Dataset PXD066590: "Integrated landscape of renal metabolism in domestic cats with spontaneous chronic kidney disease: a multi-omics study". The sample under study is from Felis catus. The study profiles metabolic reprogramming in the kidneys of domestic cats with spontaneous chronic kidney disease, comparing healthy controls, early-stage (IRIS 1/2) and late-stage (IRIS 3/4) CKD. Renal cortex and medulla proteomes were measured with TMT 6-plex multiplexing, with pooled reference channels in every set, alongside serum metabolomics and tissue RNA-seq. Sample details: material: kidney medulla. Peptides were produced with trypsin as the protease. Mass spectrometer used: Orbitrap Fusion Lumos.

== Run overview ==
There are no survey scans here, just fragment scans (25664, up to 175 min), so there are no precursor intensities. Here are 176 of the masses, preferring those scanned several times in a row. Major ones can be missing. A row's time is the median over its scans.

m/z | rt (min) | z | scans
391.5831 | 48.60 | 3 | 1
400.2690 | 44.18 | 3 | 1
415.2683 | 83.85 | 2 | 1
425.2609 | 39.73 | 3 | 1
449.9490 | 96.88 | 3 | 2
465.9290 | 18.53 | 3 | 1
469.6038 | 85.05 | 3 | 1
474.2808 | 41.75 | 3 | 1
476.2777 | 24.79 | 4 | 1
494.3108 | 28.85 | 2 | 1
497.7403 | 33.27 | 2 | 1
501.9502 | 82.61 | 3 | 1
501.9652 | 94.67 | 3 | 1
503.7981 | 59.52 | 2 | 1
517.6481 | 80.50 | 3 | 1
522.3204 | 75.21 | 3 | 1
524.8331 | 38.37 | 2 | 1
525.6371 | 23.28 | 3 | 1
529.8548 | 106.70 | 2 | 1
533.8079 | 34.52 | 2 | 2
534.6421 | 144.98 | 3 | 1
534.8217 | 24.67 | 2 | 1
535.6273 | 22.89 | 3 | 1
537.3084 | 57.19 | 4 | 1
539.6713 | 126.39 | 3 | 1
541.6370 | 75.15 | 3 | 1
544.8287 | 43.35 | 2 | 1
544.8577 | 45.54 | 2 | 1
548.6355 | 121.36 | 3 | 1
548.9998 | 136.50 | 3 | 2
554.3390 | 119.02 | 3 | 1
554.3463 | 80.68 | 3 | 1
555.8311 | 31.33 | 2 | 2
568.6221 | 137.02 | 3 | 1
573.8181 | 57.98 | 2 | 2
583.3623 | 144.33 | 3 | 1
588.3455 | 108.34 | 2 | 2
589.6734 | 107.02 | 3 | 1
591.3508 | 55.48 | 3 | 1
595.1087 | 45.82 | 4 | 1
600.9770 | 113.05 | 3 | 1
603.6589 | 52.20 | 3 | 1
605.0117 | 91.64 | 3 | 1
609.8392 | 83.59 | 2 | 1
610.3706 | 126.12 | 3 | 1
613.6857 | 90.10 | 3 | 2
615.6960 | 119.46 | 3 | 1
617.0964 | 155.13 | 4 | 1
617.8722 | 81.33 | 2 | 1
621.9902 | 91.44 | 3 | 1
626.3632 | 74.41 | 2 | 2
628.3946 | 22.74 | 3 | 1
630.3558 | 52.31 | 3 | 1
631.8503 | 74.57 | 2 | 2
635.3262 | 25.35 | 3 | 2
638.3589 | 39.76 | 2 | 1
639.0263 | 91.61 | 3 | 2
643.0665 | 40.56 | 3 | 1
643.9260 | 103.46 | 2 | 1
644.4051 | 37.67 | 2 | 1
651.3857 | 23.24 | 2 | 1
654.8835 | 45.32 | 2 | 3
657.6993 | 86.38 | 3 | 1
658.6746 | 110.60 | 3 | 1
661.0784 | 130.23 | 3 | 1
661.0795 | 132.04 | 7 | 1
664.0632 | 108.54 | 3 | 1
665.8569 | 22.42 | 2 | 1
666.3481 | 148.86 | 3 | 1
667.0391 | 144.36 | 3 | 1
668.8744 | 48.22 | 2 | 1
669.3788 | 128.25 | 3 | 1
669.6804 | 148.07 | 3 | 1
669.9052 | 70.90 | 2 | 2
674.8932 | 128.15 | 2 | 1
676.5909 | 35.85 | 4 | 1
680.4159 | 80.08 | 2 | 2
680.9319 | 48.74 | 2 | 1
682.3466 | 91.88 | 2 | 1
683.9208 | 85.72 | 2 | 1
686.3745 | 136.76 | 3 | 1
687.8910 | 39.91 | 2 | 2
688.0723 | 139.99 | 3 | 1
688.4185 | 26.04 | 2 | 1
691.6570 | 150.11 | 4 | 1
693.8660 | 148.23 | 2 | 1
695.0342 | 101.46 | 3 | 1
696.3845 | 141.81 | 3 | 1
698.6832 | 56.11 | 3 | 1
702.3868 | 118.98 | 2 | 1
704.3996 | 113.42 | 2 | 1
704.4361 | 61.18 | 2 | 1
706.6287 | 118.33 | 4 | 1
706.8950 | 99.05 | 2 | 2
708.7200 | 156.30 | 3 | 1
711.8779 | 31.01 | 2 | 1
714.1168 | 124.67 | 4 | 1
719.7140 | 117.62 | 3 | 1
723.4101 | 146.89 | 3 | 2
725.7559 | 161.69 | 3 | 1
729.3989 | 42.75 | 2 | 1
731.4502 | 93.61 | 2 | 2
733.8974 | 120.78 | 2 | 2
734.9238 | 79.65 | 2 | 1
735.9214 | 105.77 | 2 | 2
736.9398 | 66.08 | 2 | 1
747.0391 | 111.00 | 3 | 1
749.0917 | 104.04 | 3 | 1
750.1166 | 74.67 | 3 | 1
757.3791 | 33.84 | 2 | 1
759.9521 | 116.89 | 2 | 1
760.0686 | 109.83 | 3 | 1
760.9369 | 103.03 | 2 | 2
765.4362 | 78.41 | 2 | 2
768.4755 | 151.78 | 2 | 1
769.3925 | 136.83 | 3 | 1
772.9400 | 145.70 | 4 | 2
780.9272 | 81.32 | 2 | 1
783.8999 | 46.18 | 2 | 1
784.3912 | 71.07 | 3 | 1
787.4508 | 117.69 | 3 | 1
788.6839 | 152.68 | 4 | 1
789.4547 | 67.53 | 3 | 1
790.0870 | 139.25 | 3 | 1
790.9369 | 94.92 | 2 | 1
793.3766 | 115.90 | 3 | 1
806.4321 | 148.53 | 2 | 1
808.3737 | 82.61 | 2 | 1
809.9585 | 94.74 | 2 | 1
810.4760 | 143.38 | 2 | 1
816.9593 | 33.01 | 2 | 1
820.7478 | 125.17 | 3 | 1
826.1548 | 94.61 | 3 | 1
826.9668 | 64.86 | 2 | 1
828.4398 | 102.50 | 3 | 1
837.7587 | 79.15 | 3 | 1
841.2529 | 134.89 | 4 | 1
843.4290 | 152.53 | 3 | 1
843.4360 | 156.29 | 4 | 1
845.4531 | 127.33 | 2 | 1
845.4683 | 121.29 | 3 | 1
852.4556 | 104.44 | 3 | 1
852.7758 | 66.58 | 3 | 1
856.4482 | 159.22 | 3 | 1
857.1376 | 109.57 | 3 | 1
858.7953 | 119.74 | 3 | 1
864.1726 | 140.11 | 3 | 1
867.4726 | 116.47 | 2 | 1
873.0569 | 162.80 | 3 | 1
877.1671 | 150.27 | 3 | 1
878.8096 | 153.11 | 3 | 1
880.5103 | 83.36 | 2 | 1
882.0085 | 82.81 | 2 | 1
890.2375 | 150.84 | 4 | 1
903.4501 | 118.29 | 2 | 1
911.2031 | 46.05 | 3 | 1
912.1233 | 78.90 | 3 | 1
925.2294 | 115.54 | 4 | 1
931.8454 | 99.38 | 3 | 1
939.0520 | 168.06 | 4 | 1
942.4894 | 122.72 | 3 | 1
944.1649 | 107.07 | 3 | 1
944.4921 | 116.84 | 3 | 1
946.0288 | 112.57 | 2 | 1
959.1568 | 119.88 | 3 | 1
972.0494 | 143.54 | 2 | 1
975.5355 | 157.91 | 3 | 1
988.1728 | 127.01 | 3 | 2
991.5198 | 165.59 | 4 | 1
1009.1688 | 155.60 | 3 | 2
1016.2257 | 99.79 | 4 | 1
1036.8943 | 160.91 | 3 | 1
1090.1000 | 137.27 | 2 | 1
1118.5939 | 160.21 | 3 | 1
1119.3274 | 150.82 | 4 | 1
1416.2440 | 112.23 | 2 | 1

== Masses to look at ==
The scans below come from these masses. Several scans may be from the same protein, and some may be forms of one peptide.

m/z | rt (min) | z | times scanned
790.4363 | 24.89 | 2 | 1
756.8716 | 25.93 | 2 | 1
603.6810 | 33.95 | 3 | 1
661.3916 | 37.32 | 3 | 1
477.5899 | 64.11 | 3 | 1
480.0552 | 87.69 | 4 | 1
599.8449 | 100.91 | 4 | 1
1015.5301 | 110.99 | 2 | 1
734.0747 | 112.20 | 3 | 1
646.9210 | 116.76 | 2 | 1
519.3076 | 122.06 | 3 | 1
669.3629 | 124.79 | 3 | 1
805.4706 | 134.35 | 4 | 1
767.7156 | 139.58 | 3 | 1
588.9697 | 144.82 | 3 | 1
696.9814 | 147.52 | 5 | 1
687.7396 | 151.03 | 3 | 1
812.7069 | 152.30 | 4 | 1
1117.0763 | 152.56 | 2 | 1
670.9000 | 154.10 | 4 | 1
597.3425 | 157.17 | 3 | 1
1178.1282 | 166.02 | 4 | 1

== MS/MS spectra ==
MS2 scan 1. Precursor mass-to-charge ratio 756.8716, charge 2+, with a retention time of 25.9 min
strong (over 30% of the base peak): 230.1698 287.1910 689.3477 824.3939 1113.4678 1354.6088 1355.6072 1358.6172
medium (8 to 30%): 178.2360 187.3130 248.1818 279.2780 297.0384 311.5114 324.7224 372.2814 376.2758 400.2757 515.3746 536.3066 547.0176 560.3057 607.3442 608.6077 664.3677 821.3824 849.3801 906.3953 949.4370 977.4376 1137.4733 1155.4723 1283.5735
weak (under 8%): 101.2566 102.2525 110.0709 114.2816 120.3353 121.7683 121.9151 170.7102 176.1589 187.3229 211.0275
Top candidate: (+229.16)-GIC(+57.02)EC(+57.02)GAC(+57.02)K(+229.16)
Estimated probability: 99%
Not ruled out: none found
From: Integrin beta-1 (ITGB1, P53713)
Peak labels:
230.1698 → whole tag
287.1910 → b1+
372.2814 → a2+
376.2758 → y1+
400.2757 → b2+
536.3066 → y2+
560.3057 → b3+
607.3442 → y3+
664.3677 → y4+
689.3477 → b4+
821.3824 → a5+
824.3939 → y5+
849.3801 → b5+
906.3953 → b6+
949.4370 → a7+
977.4376 → b7+
1113.4678 → y7+
1137.4733 → b8+

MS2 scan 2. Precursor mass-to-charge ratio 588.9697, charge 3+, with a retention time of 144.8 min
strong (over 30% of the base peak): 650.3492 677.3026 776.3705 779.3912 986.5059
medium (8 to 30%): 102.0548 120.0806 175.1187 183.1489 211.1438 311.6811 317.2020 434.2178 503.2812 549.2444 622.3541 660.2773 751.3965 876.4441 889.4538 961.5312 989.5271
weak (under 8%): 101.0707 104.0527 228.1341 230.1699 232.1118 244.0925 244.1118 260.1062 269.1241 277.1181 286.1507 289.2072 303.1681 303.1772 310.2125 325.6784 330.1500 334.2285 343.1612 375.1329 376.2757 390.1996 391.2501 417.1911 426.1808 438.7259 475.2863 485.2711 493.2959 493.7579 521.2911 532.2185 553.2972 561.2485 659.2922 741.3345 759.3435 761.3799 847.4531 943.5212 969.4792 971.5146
Top candidate: (+229.16)-SWFEPLVQDMQR
Estimated probability: 99%
Not ruled out: none found
From: Apolipoprotein E (NOP53, A0ABI7Y5R7)
Peak labels:
101.0707 → imm. Q
102.0548 → imm. E
104.0527 → imm. M
120.0806 → imm. F
175.1187 → y1+
183.1489 → int(PL-CO)
211.1438 → int(PL)
228.1341 → int(VQ)
230.1699 → whole tag
232.1118 → int(MQ-CO)
244.0925 → int(QD)
260.1062 → int(MQ)
277.1181 → int(FE)
286.1507 → y2-NH3+
289.2072 → a1+
303.1772 → y2+
310.2125 → int(PLV)
317.2020 → b1+
330.1500 → y5-H2O++
343.1612 → int(VQD)
375.1329 → int(QDM)
417.1911 → y3-NH3+
434.2178 → y3+
475.2863 → a2+
485.2711 → b2-H2O+
493.7579 → y8++
503.2812 → b2+
532.2185 → y4-NH3+
549.2444 → y4+
553.2972 → int(PLVQD)
622.3541 → a3+
650.3492 → b3+
659.2922 → y5-H2O+
660.2773 → y5-NH3+
677.3026 → y5+
751.3965 → a4+
759.3435 → y6-NH3+
761.3799 → b4-H2O+
776.3705 → y6+
779.3912 → b4+
876.4441 → b5+
889.4538 → y7+
961.5312 → a6+
969.4792 → y8-NH3+
971.5146 → b6-H2O+
986.5059 → y8+
989.5271 → b6+

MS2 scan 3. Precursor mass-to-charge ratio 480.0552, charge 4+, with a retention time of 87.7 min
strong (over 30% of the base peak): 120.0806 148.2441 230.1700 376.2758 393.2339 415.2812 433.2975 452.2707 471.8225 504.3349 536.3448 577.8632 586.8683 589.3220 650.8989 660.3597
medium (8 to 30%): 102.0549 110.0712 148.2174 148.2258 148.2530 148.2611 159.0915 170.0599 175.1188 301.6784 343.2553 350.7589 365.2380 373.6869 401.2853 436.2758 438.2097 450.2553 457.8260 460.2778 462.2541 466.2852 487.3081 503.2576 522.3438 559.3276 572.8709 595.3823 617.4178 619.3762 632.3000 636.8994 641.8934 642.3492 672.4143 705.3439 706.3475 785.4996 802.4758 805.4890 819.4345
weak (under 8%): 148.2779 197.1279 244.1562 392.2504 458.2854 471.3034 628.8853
Top candidate: (+229.16)-LK(+229.16)EIETQLQK(+229.16)
Estimated probability: 99%
Not ruled out: none found
From: Cytochrome P450 family 27 subfamily A member 1 (CYP27A1, A0ABI7YXW6)
Peak labels:
102.0549 → imm. E
230.1700 → whole tag
244.1562 → y2-NH3++
343.2553 → b1+
350.7589 → b2++
376.2758 → y1+
415.2812 → b3++
471.8225 → b4++
487.3081 → y2-NH3+
504.3349 → y2+
536.3448 → b5++
577.8632 → b6-H2O++
586.8683 → b6++
617.4178 → y3+
641.8934 → b7-H2O++
650.8989 → b7++

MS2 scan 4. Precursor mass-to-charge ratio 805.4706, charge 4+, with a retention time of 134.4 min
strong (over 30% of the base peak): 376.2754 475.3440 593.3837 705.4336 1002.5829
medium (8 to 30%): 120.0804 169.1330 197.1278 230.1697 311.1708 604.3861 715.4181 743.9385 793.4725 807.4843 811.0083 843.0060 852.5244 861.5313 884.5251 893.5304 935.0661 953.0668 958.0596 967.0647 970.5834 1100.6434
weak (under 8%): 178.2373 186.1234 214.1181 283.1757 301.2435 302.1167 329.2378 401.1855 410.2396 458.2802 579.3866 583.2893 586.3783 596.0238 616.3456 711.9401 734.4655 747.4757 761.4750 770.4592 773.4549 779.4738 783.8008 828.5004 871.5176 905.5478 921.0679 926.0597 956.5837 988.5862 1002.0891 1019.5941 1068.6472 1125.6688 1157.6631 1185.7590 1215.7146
Top candidate: (+229.16)-VETGVLK(+229.16)PGM(+15.99)VVTFAPVNVTTEVK(+229.16)
Estimated probability: 99%
Not ruled out: none found
From: Elongation factor 1-alpha 1 (EEF1A1, Q66RN5)
Peak labels:
120.0804 → imm. F
169.1330 → int(PV-CO)
186.1234 → int(VN-CO)
197.1278 → int(PV)
214.1181 → int(VN)
230.1697 → whole tag
301.2435 → a1+
302.1167 → int(PGM(+15.99))
311.1708 → int(PVN)
329.2378 → b1+
376.2754 → y1+
401.1855 → int(PGM(+15.99)V)
410.2396 → int(PVNV)
458.2802 → b2+
475.3440 → y2+
586.3783 → y3-H2O+
593.3837 → b7++
604.3861 → y3+
616.3456 → b4+
705.4336 → y4+
715.4181 → b5+
743.9385 → b10++
793.4725 → b11++
828.5004 → b6+
843.0060 → b12++
884.5251 → b13-H2O++
893.5304 → b13++
905.5478 → y6+
958.0596 → b14-H2O++
967.0647 → b14++
1002.5829 → b15++
1019.5941 → y7+
1100.6434 → b17++
1157.6631 → b18++
1185.7590 → b7+
1215.7146 → y9+

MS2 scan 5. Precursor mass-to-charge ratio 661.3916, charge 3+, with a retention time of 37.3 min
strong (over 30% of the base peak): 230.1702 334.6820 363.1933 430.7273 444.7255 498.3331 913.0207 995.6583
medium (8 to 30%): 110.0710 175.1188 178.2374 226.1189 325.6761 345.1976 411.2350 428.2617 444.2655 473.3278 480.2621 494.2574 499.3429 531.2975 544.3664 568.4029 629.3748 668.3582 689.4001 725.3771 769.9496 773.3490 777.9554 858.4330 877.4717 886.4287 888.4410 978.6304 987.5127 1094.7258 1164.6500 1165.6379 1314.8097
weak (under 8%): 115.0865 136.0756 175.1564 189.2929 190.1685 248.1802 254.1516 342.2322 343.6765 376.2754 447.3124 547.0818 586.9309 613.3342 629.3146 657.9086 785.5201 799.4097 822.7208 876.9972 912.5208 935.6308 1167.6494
Top candidate: (+229.16)-DVSHGYVPIK(+229.16)PGVR
Estimated probability: 99%
Not ruled out: none found
From: AB hydrolase-1 domain-containing protein (EPHX2, A0ABI7ZL20)
Peak labels:
110.0710 → imm. H
136.0756 → imm. Y
175.1188 → y1+
230.1702 → whole tag
254.1516 → int(PGV)
325.6761 → b4-H2O++
334.6820 → b4++
345.1976 → b1+
363.1933 → b5++
411.2350 → y4-NH3+
428.2617 → y4+
444.2655 → b2+
444.7255 → b6++
494.2574 → b7++
498.3331 → y7++
531.2975 → b3+
568.4029 → int(PIK(+229.16))
657.9086 → y10++
668.3582 → b4+
725.3771 → b5+
769.9496 → y12++
777.9554 → b10++
785.5201 → y5+
888.4410 → b6+
978.6304 → y7-NH3+
987.5127 → b7+
995.6583 → y7+
1094.7258 → y8+
1314.8097 → y10+

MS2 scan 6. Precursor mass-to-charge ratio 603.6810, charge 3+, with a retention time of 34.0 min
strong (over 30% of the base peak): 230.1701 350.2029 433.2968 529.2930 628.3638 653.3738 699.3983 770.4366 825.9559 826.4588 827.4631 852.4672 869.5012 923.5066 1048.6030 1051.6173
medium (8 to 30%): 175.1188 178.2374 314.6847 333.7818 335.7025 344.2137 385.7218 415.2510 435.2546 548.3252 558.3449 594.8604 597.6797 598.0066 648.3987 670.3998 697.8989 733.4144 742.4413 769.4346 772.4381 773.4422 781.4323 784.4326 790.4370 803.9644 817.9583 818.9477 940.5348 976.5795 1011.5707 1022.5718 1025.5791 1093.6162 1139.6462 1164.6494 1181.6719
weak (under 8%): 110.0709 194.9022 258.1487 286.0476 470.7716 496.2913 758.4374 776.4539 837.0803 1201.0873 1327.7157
Top candidate: (+229.16)-NANVAAVAAQPLRER
Estimated probability: 99%
Not ruled out: none found
From: Apolipoprotein E (NOP53, A0ABI7Y5R7)
Peak labels:
175.1188 → y1+
230.1701 → whole tag
335.7025 → y5++
344.2137 → b1+
415.2510 → b2+
435.2546 → y7++
470.7716 → y8++
496.2913 → int(PLRE)
529.2930 → b3+
597.6797 → parent-H2O+++
598.0066 → parent-NH3+++
628.3638 → b4+
653.3738 → y5-NH3+
670.3998 → y5+
697.8989 → y13++
699.3983 → b5+
733.4144 → y14++
742.4413 → a6+
770.4366 → b6+
781.4323 → y6-NH3+
817.9583 → b14++
852.4672 → b7-NH3+
869.5012 → b7+
923.5066 → b8-NH3+
940.5348 → b8+
1011.5707 → b9+
1022.5718 → y9-NH3+
1093.6162 → y10-NH3+
1139.6462 → b10+
1164.6494 → y11-NH3+
1181.6719 → y11+

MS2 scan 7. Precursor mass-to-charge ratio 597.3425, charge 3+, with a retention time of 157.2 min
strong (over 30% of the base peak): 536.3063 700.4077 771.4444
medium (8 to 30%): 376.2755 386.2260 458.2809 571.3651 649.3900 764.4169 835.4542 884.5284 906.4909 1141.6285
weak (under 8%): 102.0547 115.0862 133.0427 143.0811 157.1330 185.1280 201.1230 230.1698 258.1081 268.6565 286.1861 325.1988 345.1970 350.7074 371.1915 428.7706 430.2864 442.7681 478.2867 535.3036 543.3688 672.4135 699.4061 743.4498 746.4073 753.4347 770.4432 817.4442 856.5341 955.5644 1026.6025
Top candidate: (+229.16)-DILEAIAADLC(+57.02)K(+229.16)
Estimated probability: 99%
Not ruled out: none found
From: Aldehyde dehydrogenase (ALDH3A2, A0ABI7XY13)
Peak labels:
102.0547 → imm. E
115.0862 → int(AA-CO)
133.0427 → imm. C(cam)
143.0811 → int(AA)
157.1330 → int(AI-CO)
185.1280 → int(AI)
230.1698 → whole tag
258.1081 → int(AAD)
268.6565 → y2++
325.1988 → y3++
345.1970 → b1+
371.1915 → int(IAAD)
376.2755 → y1+
430.2864 → a2+
458.2809 → b2+
536.3063 → y2+
543.3688 → a3+
571.3651 → b3+
649.3900 → y3+
672.4135 → a4+
700.4077 → b4+
743.4498 → a5+
746.4073 → y4-H2O+
753.4347 → b5-H2O+
764.4169 → y4+
771.4444 → b5+
817.4442 → y5-H2O+
835.4542 → y5+
856.5341 → a6+
884.5284 → b6+
906.4909 → y6+
955.5644 → b7+
1026.6025 → b8+
1141.6285 → b9+

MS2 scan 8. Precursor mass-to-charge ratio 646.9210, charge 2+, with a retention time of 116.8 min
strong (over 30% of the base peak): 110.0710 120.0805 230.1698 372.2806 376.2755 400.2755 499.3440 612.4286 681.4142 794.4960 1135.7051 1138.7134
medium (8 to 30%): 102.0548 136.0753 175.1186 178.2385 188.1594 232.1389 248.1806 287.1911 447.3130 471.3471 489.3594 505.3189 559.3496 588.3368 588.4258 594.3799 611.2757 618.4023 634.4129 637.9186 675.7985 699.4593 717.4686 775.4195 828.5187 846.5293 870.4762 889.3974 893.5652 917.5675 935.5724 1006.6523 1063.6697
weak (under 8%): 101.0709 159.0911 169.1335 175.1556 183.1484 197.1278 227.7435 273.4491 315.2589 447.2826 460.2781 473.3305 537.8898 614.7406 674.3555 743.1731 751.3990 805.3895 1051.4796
Top candidate: (+229.16)-GIVISFAK(+229.16)
Estimated probability: 99%
Not ruled out: none found
From: Peroxisomal bifunctional enzyme (EHHADH, A0ABI8A615)
Peak labels:
120.0805 → imm. F
230.1698 → whole tag
287.1911 → b1+
372.2806 → a2+
376.2755 → y1+
400.2755 → b2+
447.2826 → y6++
447.3130 → y2+
471.3471 → a3+
499.3440 → b3+
594.3799 → y3+
612.4286 → b4+
637.9186 → parent-H2O++
681.4142 → y4+
699.4593 → b5+
794.4960 → y5+
828.5187 → b6-H2O+
846.5293 → b6+
893.5652 → y6+
917.5675 → b7+
1006.6523 → y7+

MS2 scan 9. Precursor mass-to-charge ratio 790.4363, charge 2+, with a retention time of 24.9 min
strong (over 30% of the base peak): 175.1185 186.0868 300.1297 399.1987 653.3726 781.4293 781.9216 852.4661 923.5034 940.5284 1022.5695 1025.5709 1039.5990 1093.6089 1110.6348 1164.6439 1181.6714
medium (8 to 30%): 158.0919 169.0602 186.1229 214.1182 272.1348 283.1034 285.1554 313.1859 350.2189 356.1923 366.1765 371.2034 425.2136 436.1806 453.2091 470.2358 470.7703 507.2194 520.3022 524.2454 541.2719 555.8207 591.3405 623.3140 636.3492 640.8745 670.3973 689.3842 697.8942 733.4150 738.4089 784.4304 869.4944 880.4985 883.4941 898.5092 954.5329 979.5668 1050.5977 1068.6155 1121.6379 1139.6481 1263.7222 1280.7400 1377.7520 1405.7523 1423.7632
Compared with scan 6, the neutral mass is about 229.16 Da lighter. The peaks in common include scan 6's y1+, y5+, y8++, y11+, y13++ and y14++. Shifted by that mass: scan 6's b2+ to 186.0868, b3+ to 300.1297, b4+ to 399.1987, b5+ to 470.2358, b6+ to 541.2719.
Top candidate: NANVAAVAAQPLRER
Estimated probability: 99%
Not ruled out: none found
From: Apolipoprotein E (NOP53, A0ABI7Y5R7)
Peak labels:
158.0919 → a2+
169.0602 → b2-NH3+
175.1185 → y1+
186.0868 → b2+
186.1229 → int(NV-CO)
214.1182 → int(NV)
272.1348 → a3+
283.1034 → b3-NH3+
285.1554 → int(ANV)
300.1297 → b3+
313.1859 → int(AAVA)
356.1923 → int(ANVA)
371.2034 → a4+
399.1987 → b4+
453.2091 → b5-NH3+
470.2358 → b5+
470.7703 → y8++
520.3022 → y9++
524.2454 → b6-NH3+
541.2719 → b6+
555.8207 → y10++
591.3405 → y11++
623.3140 → b7-NH3+
640.8745 → y12++
653.3726 → y5-NH3+
670.3973 → y5+
689.3842 → y13-NH3++
697.8942 → y13++
733.4150 → y14++
781.4293 → parent-H2O++
781.9216 → parent-NH3++
852.4661 → y7-NH3+
869.4944 → y7+
923.5034 → y8-NH3+
940.5284 → y8+
1022.5695 → y9-NH3+
1039.5990 → y9+
1093.6089 → y10-NH3+
1110.6348 → y10+
1164.6439 → y11-NH3+
1181.6714 → y11+
1263.7222 → y12-NH3+
1280.7400 → y12+
1377.7520 → y13-NH3+
1405.7523 → b14+

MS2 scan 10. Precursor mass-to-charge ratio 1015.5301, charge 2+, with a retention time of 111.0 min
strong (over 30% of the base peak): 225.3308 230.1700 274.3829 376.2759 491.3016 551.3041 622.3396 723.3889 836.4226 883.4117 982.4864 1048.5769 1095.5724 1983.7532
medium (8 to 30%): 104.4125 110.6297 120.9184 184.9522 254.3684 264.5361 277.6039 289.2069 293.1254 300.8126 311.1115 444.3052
Top candidate: (+229.16)-SSFATC(+57.02)VLVSEEDK(+229.16)
Estimated probability: 99%
Not ruled out: none found
From: Fructose-1,6-bisphosphatase 1 (FBP1, A0ABI7WF20)
Peak labels:
230.1700 → whole tag
289.2069 → a1+
376.2759 → y1+
491.3016 → y2+
551.3041 → b3+
622.3396 → b4+
723.3889 → b5+
836.4226 → y5+
883.4117 → b6+
982.4864 → b7+
1048.5769 → y7+
1095.5724 → b8+

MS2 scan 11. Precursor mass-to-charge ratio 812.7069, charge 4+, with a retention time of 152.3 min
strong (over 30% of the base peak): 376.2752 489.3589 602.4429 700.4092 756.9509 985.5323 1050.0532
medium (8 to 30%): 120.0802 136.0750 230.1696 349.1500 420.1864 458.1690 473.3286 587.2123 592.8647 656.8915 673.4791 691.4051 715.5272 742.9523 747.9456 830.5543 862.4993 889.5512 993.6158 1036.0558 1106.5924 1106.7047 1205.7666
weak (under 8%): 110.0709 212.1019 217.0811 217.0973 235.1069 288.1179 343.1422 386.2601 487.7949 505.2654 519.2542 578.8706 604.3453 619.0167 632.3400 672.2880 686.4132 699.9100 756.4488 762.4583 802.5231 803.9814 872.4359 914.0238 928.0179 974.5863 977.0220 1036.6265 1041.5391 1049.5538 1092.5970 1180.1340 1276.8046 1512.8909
Top candidate: (+229.16)-LC(+57.02)NK(+229.16)PIQSLPNMDEIFSEALLK(+229.16)
Estimated probability: 99%
Not ruled out: none found
From: Peroxisomal bifunctional enzyme (EHHADH, A0ABI8A615)
Peak labels:
120.0802 → imm. F
212.1019 → int(PN)
217.0811 → int(SE)
217.0973 → int(FS-H2O)
230.1696 → whole tag
235.1069 → int(FS)
288.1179 → int(SEA)
343.1422 → int(PNM)
376.2752 → y1+
458.1690 → int(PNMD)
487.7949 → b4++
489.3589 → y2+
587.2123 → int(PNMDE)
592.8647 → b6++
602.4429 → y3+
632.3400 → int(C(+57.02)NK(+229.16))
656.8915 → b7++
673.4791 → y4+
691.4051 → b8-H2O++
700.4092 → b8++
747.9456 → b9-H2O++
756.9509 → b9++
802.5231 → y5+
862.4993 → b11++
889.5512 → y6+
928.0179 → b12++
974.5863 → b4+
977.0220 → b13-NH3++
985.5323 → b13++
1036.6265 → y7+
1041.5391 → b14-NH3++
1050.0532 → b14++
1106.5924 → b15++
1180.1340 → b16++
1512.8909 → b9+

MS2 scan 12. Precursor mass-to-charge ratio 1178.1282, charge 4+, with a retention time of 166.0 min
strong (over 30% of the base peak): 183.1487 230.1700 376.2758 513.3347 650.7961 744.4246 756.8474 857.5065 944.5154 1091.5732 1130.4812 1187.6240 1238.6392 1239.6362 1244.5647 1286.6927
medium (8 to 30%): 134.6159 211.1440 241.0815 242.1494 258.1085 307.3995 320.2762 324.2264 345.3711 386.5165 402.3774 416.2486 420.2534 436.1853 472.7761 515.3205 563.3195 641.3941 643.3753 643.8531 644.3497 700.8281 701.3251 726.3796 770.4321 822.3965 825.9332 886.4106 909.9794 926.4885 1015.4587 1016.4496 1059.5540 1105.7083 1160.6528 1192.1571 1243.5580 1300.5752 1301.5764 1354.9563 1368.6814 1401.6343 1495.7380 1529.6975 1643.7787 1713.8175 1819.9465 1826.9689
Top candidate: (+229.16)-WVQTLSDQVQEEVLNTQVTQELTVLMEETM(+15.99)K(+229.16)EVK(+229.16)
Estimated probability: 50%
Not ruled out: (+229.16)-WVQTLSDQVQEEVLNTQVTQELTVLM(+15.99)EETMK(+229.16)EVK(+229.16) (prob. 40%)
Too few site-determining ions to place the modification firmly.
From: a variant or close relative of Apolipoprotein E (NOP53, A0ABI7Y5R7)
Peak labels (best match):
230.1700 → whole tag
376.2758 → y1+
416.2486 → b1+
515.3205 → b2+
643.3753 → b3+
744.4246 → b4+
857.5065 → b5+
1187.6240 → b8+
1286.6927 → b9+

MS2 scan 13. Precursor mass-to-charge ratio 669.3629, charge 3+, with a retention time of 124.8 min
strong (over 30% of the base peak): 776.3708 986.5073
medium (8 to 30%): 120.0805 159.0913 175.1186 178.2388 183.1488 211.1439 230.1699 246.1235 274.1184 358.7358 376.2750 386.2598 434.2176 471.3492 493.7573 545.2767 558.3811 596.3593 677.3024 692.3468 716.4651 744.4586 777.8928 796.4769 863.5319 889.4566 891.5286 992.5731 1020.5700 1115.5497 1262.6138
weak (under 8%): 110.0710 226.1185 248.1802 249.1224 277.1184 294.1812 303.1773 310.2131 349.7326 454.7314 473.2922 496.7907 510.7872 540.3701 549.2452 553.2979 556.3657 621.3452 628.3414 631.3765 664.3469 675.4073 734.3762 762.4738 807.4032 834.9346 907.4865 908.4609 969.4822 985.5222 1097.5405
Relative to scan 2, the neutral mass is about 241.18 Da heavier. Shared peaks include that scan's y2+, y3+, y4+, y5+, y6+, y7+, y8+ and y8++. Shifted by that mass: scan 2's b1+ to 558.3811 (b3+ here), b2+ to 744.4586 (b4+ here), b3+ to 891.5286 (b5+ here), b4+ to 1020.5700 (b6+ here).
Top candidate: LK(+229.16)SWFEPLVQDMQR
Estimated probability: 99%
Not ruled out: none found
From: Apolipoprotein E (NOP53, A0ABI7Y5R7)
Peak labels:
120.0805 → imm. F
159.0913 → imm. W
175.1186 → y1+
183.1488 → int(PL-CO)
211.1439 → int(PL)
230.1699 → whole tag
246.1235 → int(SW-CO)
249.1224 → int(FE-CO)
274.1184 → int(SW)
277.1184 → int(FE)
303.1773 → y2+
310.2131 → int(PLV)
434.2176 → y3+
471.3492 → b2+
493.7573 → y8++
510.7872 → b6++
540.3701 → b3-H2O+
549.2452 → y4+
553.2979 → int(PLVQD)
558.3811 → b3+
631.3765 → int(K(+229.16)SW)
677.3024 → y5+
716.4651 → a4+
744.4586 → b4+
776.3708 → y6+
863.5319 → a5+
889.4566 → y7+
891.5286 → b5+
907.4865 → b13-H2O++
969.4822 → y8-NH3+
986.5073 → y8+
992.5731 → a6+
1020.5700 → b6+
1097.5405 → y9-H2O+
1115.5497 → y9+
1262.6138 → y10+

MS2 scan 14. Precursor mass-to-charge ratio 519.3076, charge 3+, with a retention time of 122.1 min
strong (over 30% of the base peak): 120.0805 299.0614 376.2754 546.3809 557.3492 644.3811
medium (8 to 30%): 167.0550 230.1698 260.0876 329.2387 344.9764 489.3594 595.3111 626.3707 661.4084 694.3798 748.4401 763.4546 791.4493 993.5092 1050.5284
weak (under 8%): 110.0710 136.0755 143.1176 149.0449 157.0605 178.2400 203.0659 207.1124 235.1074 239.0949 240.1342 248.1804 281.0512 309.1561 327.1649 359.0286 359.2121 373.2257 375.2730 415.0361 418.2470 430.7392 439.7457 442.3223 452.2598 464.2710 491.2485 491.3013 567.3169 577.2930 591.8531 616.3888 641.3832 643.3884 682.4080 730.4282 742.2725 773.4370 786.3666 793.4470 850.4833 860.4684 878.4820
Top candidate: no reliable match

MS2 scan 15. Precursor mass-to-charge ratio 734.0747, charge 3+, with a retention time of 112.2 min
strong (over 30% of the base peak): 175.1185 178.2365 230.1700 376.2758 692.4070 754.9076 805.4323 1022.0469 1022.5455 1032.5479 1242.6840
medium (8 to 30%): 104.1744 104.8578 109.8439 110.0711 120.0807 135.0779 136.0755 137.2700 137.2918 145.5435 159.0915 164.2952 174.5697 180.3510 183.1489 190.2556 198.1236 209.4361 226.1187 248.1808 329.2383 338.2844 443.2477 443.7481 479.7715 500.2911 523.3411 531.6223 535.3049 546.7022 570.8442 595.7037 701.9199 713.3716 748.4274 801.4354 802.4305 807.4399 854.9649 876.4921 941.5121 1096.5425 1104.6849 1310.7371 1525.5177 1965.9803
Top candidate: (+229.16)-IGC(+57.02)LERPIPQDTVAFVR
Estimated probability: 99%
Not ruled out: none found
From: Cytochrome P450 family 27 subfamily A member 1 (CYP27A1, A0ABI7YXW6)
Peak labels:
120.0807 → imm. F
175.1185 → y1+
230.1700 → whole tag
479.7715 → b6++
692.4070 → y6+
754.9076 → b11++
802.4305 → b5+
805.4323 → b12++
807.4399 → y7+
854.9649 → b13++
941.5121 → b6-NH3+
1032.5479 → y9+
1242.6840 → y11+

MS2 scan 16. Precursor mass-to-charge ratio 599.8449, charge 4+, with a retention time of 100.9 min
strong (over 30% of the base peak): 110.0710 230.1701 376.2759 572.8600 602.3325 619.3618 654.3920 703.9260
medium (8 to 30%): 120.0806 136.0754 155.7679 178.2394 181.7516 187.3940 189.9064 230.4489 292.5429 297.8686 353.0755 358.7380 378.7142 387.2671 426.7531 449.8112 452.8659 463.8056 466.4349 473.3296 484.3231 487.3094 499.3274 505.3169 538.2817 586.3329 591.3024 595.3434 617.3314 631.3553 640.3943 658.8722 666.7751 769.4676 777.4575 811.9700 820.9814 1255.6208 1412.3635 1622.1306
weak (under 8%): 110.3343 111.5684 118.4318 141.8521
Top candidate: (+229.16)-EK(+229.16)PLAFYVFSHNEK(+229.16)
Estimated probability: 99%
Not ruled out: none found
From: Aldehyde dehydrogenase (ALDH3A2, A0ABI7XY13)
Peak labels:
110.0710 → imm. H
120.0806 → imm. F
136.0754 → imm. Y
230.1701 → whole tag
358.7380 → b2++
376.2759 → y1+
378.7142 → y4++
463.8056 → b4++
487.3094 → y2-H2O+
499.3274 → b5++
505.3169 → y2+
572.8600 → b6++
595.3434 → parent-H2O++++
602.3325 → y3-NH3+
619.3618 → y3+
631.3553 → b12+++
654.3920 → b7++
703.9260 → b8++
777.4575 → b9++
811.9700 → b10-H2O++
820.9814 → b10++

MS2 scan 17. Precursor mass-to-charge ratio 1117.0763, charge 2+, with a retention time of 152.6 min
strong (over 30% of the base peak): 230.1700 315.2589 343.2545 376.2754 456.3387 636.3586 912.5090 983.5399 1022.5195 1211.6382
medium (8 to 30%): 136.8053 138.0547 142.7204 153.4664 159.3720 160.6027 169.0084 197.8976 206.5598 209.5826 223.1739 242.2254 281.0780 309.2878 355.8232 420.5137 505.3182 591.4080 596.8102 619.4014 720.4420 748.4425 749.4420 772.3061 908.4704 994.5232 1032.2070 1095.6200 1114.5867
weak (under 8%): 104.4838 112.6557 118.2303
Top candidate: (+229.16)-LLYEC(+57.02)NPMAYIMEK(+229.16)
Estimated probability: 99%
Not ruled out: none found
From: Fructose-1,6-bisphosphatase 1 (FBP1, A0ABI7WF20)
Peak labels:
230.1700 → whole tag
315.2589 → a1+
343.2545 → b1+
376.2754 → y1+
456.3387 → b2+
505.3182 → y2+
591.4080 → a3+
619.4014 → b3+
636.3586 → y3+
748.4425 → b4+
749.4420 → y4+
908.4704 → b5+
912.5090 → y5+
983.5399 → y6+
994.5232 → a6+
1022.5195 → b6+
1114.5867 → y7+
1211.6382 → y8+

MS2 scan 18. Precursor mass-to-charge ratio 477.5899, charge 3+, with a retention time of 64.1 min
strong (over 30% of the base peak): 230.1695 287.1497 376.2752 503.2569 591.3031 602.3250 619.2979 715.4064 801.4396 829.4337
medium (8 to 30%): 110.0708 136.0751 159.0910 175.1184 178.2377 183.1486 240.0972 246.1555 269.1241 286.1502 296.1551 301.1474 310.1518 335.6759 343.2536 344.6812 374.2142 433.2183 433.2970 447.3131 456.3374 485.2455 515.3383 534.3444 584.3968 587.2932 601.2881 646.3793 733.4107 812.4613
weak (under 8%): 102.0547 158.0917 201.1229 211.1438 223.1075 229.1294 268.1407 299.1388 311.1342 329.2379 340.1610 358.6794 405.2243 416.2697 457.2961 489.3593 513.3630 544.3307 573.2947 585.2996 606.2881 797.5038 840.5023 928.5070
Top candidate: ERFWPLVEQAR
Estimated probability: 99%
Not ruled out: none found
From: Apolipoprotein E (NOP53, A0ABI7Y5R7)
Peak labels:
102.0547 → a1+
158.0917 → y1-NH3+
159.0910 → imm. W
175.1184 → y1+
183.1486 → int(PL-CO)
211.1438 → int(PL)
229.1294 → y2-NH3+
246.1555 → y2+
268.1407 → b2-H2O+
269.1241 → b2-NH3+
286.1502 → b2+
301.1474 → b4-H2O++
310.1518 → b4++
358.6794 → b5++
374.2142 → y3+
405.2243 → a3+
433.2183 → b3+
485.2455 → y4-H2O+
503.2569 → y4+
585.2996 → y5-NH3+
591.3031 → a4+
601.2881 → b4-H2O+
602.3250 → y5+
619.2979 → b4+
715.4064 → y6+
801.4396 → a6+
812.4613 → y7+
829.4337 → b6+
928.5070 → b7+

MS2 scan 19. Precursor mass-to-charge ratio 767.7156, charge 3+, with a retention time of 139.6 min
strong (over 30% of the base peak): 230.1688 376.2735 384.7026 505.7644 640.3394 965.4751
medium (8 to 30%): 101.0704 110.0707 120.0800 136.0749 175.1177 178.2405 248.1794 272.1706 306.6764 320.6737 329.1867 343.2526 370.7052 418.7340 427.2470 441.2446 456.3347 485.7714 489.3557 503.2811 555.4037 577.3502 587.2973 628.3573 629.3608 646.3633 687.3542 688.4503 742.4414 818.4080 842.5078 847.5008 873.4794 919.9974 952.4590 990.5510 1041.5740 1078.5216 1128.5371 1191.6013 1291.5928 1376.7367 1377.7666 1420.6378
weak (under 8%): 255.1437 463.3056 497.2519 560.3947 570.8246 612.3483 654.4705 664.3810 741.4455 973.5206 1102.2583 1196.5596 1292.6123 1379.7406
Top candidate: (+229.16)-IC(+57.02)HQIEYYFGDFNLPR
Estimated probability: 99%
Not ruled out: none found
From: Small RNA binding exonuclease protection factor La (SSB, A0ABI7ZJN1)
Peak labels:
101.0704 → imm. Q
110.0707 → imm. H
120.0800 → imm. F
136.0749 → imm. Y
175.1177 → y1+
230.1688 → whole tag
255.1437 → y2-NH3+
272.1706 → y2+
320.6737 → b3++
343.2526 → b1+
384.7026 → b4++
441.2446 → b5++
497.2519 → b6-NH3++
503.2811 → b2+
505.7644 → b6++
587.2973 → b7++
612.3483 → a3+
640.3394 → b3+
646.3633 → y5+
818.4080 → y7+
965.4751 → y8+
1128.5371 → y9+
1291.5928 → y10+
1420.6378 → y11+

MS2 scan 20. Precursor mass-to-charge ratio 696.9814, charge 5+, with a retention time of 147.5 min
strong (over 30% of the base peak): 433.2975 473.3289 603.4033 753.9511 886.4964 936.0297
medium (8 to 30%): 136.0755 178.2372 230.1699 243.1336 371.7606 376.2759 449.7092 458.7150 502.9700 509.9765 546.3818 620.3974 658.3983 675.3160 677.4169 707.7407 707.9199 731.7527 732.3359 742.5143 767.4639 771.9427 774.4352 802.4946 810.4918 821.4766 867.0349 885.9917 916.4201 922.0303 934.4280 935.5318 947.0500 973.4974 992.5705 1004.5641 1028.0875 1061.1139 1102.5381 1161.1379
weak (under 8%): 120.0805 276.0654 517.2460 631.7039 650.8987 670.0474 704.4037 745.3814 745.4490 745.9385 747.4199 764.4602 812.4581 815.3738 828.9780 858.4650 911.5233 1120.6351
Top candidate: (+229.16)-DGN(+0.98)ASGTTLLEALDC(+57.02)ILPPTRPTDK(+229.16)PLR
Estimated probability: 85%
Not ruled out: none found
From: Elongation factor 1-alpha 1 (EEF1A1, Q66RN5)
Peak labels:
230.1699 → whole tag
371.7606 → y4++
502.9700 → y11+++
517.2460 → b3+
631.7039 → y14+++
670.0474 → y15+++
675.3160 → b5+
707.7407 → y16+++
732.3359 → b6+
742.5143 → y4+
753.9511 → y11++
774.4352 → y18+++
810.4918 → y12++
815.3738 → b7-H2O+
867.0349 → y13++
916.4201 → b8-H2O+
934.4280 → b8+
947.0500 → y14++
1004.5641 → y15++
1061.1139 → y16++
1161.1379 → y18++

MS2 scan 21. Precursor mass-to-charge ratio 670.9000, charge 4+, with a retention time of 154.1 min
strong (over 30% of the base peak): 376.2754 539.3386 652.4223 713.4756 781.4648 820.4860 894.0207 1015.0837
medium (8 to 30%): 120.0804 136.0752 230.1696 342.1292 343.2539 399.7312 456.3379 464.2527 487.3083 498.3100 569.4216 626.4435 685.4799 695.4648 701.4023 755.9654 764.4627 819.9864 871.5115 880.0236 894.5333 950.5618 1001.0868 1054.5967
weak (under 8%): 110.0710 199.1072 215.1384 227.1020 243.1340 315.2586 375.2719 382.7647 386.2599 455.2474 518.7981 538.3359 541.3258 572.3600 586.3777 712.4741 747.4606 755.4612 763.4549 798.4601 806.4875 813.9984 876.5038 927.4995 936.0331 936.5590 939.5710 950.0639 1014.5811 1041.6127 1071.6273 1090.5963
Top candidate: (+229.16)-IILGSPEDVK(+229.16)EFLEIYK(+229.16)
Estimated probability: 99%
Not ruled out: none found
From: Fructose-1,6-bisphosphatase 1 (FBP1, A0ABI7WF20)
Peak labels:
120.0804 → imm. F
136.0752 → imm. Y
199.1072 → int(PE-CO)
215.1384 → int(LE-CO)
227.1020 → int(PE)
230.1696 → whole tag
243.1340 → int(LE)
315.2586 → a1+
342.1292 → int(PED)
343.2539 → b1+
376.2754 → y1+
456.3379 → b2+
487.3083 → int(K(+229.16)E)
539.3386 → y2+
569.4216 → b3+
572.3600 → int(DVK(+229.16))
586.3777 → int(VK(+229.16)E)
626.4435 → b4+
652.4223 → y3+
685.4799 → a5+
695.4648 → b5-H2O+
701.4023 → int(EDVK(+229.16))
713.4756 → b5+
747.4606 → int(K(+229.16)EFL)
755.4612 → y8-H2O++
755.9654 → b10++
763.4549 → y4-H2O+
764.4627 → y8++
781.4648 → y4+
798.4601 → int(PEDVK(+229.16))
813.9984 → y9++
820.4860 → b11++
871.5115 → y10++
894.0207 → b12++
927.4995 → int(PEDVK(+229.16)E)
936.0331 → y11++
939.5710 → b7+
950.5618 → b13++
1015.0837 → b14++
1041.6127 → y6+
1054.5967 → b8+
1071.6273 → b15++

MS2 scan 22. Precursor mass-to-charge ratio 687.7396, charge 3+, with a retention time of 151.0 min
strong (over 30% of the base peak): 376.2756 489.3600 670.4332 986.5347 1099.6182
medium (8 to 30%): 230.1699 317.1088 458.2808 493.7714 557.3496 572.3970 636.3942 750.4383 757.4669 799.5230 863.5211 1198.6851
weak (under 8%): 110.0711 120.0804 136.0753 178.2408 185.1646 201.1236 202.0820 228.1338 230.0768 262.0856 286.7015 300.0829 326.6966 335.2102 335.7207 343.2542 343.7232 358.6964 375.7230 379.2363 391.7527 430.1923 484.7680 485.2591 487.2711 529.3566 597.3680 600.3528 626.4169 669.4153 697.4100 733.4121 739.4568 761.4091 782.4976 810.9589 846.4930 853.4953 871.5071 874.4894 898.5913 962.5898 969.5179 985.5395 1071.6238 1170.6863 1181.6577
Top candidate: (+229.16)-LDVLSNDLVINM(+15.99)LK(+229.16)
Estimated probability: 99%
Not ruled out: none found
From: Fructose-1,6-bisphosphatase 1 (FBP1, A0ABI7WF20)
Peak labels:
201.1236 → int(LS)
202.0820 → int(SN)
228.1338 → int(IN)
230.0768 → int(ND)
230.1699 → whole tag
262.0856 → int(NM(+15.99))
317.1088 → int(SND)
343.2542 → b1+
343.7232 → y4-CH4SO++
375.7230 → y4++
376.2756 → y1+
430.1923 → int(LSND)
458.2808 → b2+
489.3600 → y2+
529.3566 → a3+
557.3496 → b3+
572.3970 → y3-CH4SO+
636.3942 → y3+
670.4332 → b4+
733.4121 → y4-NH3+
739.4568 → b5-H2O+
750.4383 → y4+
757.4669 → b5+
799.5230 → y5-CH4SO+
846.4930 → y5-NH3+
853.4953 → b6-H2O+
863.5211 → y5+
871.5071 → b6+
898.5913 → y6-CH4SO+
962.5898 → y6+
986.5347 → b7+
1071.6238 → a8+
1099.6182 → b8+
1170.6863 → a9+
1181.6577 → b9-NH3+
1198.6851 → b9+

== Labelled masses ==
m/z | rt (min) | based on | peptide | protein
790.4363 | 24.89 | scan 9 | NANVAAVAAQPLRER | NOP53
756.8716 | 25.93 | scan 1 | (+229.16)-GIC(+57.02)EC(+57.02)GAC(+57.02)K(+229.16) | ITGB1
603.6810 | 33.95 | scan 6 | (+229.16)-NANVAAVAAQPLRER | NOP53
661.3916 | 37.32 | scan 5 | (+229.16)-DVSHGYVPIK(+229.16)PGVR | EPHX2
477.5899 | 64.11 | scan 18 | ERFWPLVEQAR | NOP53
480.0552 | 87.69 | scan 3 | (+229.16)-LK(+229.16)EIETQLQK(+229.16) | CYP27A1
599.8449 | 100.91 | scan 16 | (+229.16)-EK(+229.16)PLAFYVFSHNEK(+229.16) | ALDH3A2
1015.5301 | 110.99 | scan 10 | (+229.16)-SSFATC(+57.02)VLVSEEDK(+229.16) | FBP1
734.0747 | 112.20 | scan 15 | (+229.16)-IGC(+57.02)LERPIPQDTVAFVR | CYP27A1
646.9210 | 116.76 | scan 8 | (+229.16)-GIVISFAK(+229.16) | EHHADH
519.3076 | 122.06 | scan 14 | unknown | -
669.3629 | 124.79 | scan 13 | LK(+229.16)SWFEPLVQDMQR | NOP53
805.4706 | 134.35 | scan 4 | (+229.16)-VETGVLK(+229.16)PGM(+15.99)VVTFAPVNVTTEVK(+229.16) | EEF1A1
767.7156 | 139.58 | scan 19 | (+229.16)-IC(+57.02)HQIEYYFGDFNLPR | SSB
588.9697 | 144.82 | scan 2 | (+229.16)-SWFEPLVQDMQR | NOP53
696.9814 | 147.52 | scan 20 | (+229.16)-DGN(+0.98)ASGTTLLEALDC(+57.02)ILPPTRPTDK(+229.16)PLR | EEF1A1
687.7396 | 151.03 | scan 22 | (+229.16)-LDVLSNDLVINM(+15.99)LK(+229.16) | FBP1
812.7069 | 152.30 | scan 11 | (+229.16)-LC(+57.02)NK(+229.16)PIQSLPNMDEIFSEALLK(+229.16) | EHHADH
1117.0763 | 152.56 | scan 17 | (+229.16)-LLYEC(+57.02)NPMAYIMEK(+229.16) | FBP1
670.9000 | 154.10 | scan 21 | (+229.16)-IILGSPEDVK(+229.16)EFLEIYK(+229.16) | FBP1
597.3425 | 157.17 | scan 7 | (+229.16)-DILEAIAADLC(+57.02)K(+229.16) | ALDH3A2
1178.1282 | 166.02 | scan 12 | (+229.16)-WVQTLSDQVQEEVLNTQVTQELTVLMEETM(+15.99)K(+229.16)EVK(+229.16) (site uncertain) | a variant or close relative of NOP53

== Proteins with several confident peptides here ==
- Scans 2, 6, 9, 12, 13 and 18: 5 peptides of Apolipoprotein E (NOP53, A0ABI7Y5R7) or of its close relatives.
- Scans 3 and 15: 2 peptides of Cytochrome P450 family 27 subfamily A member 1 (CYP27A1, A0ABI7YXW6). These scans cover residues 229-245 and 293-302 of its 535 residues.
- Scans 4 and 20: 2 peptides of Elongation factor 1-alpha 1 (EEF1A1, Q66RN5). These scans cover residues 220-247 and 267-290 of its 462 residues.
- Scans 7 and 16: 2 peptides of Aldehyde dehydrogenase (ALDH3A2, A0ABI7XY13). These scans cover residues 40-51 and 356-369 of its 515 residues.
- Scans 8 and 11: 2 peptides of Peroxisomal bifunctional enzyme (EHHADH, A0ABI8A615). These scans cover residues 281-302 and 394-401 of its 806 residues.
- Scans 10, 17, 21 and 22: 4 peptides of Fructose-1,6-bisphosphatase 1 (FBP1, A0ABI7WF20). These scans cover residues 74-101, 278-291 and 317-333 of its 338 residues.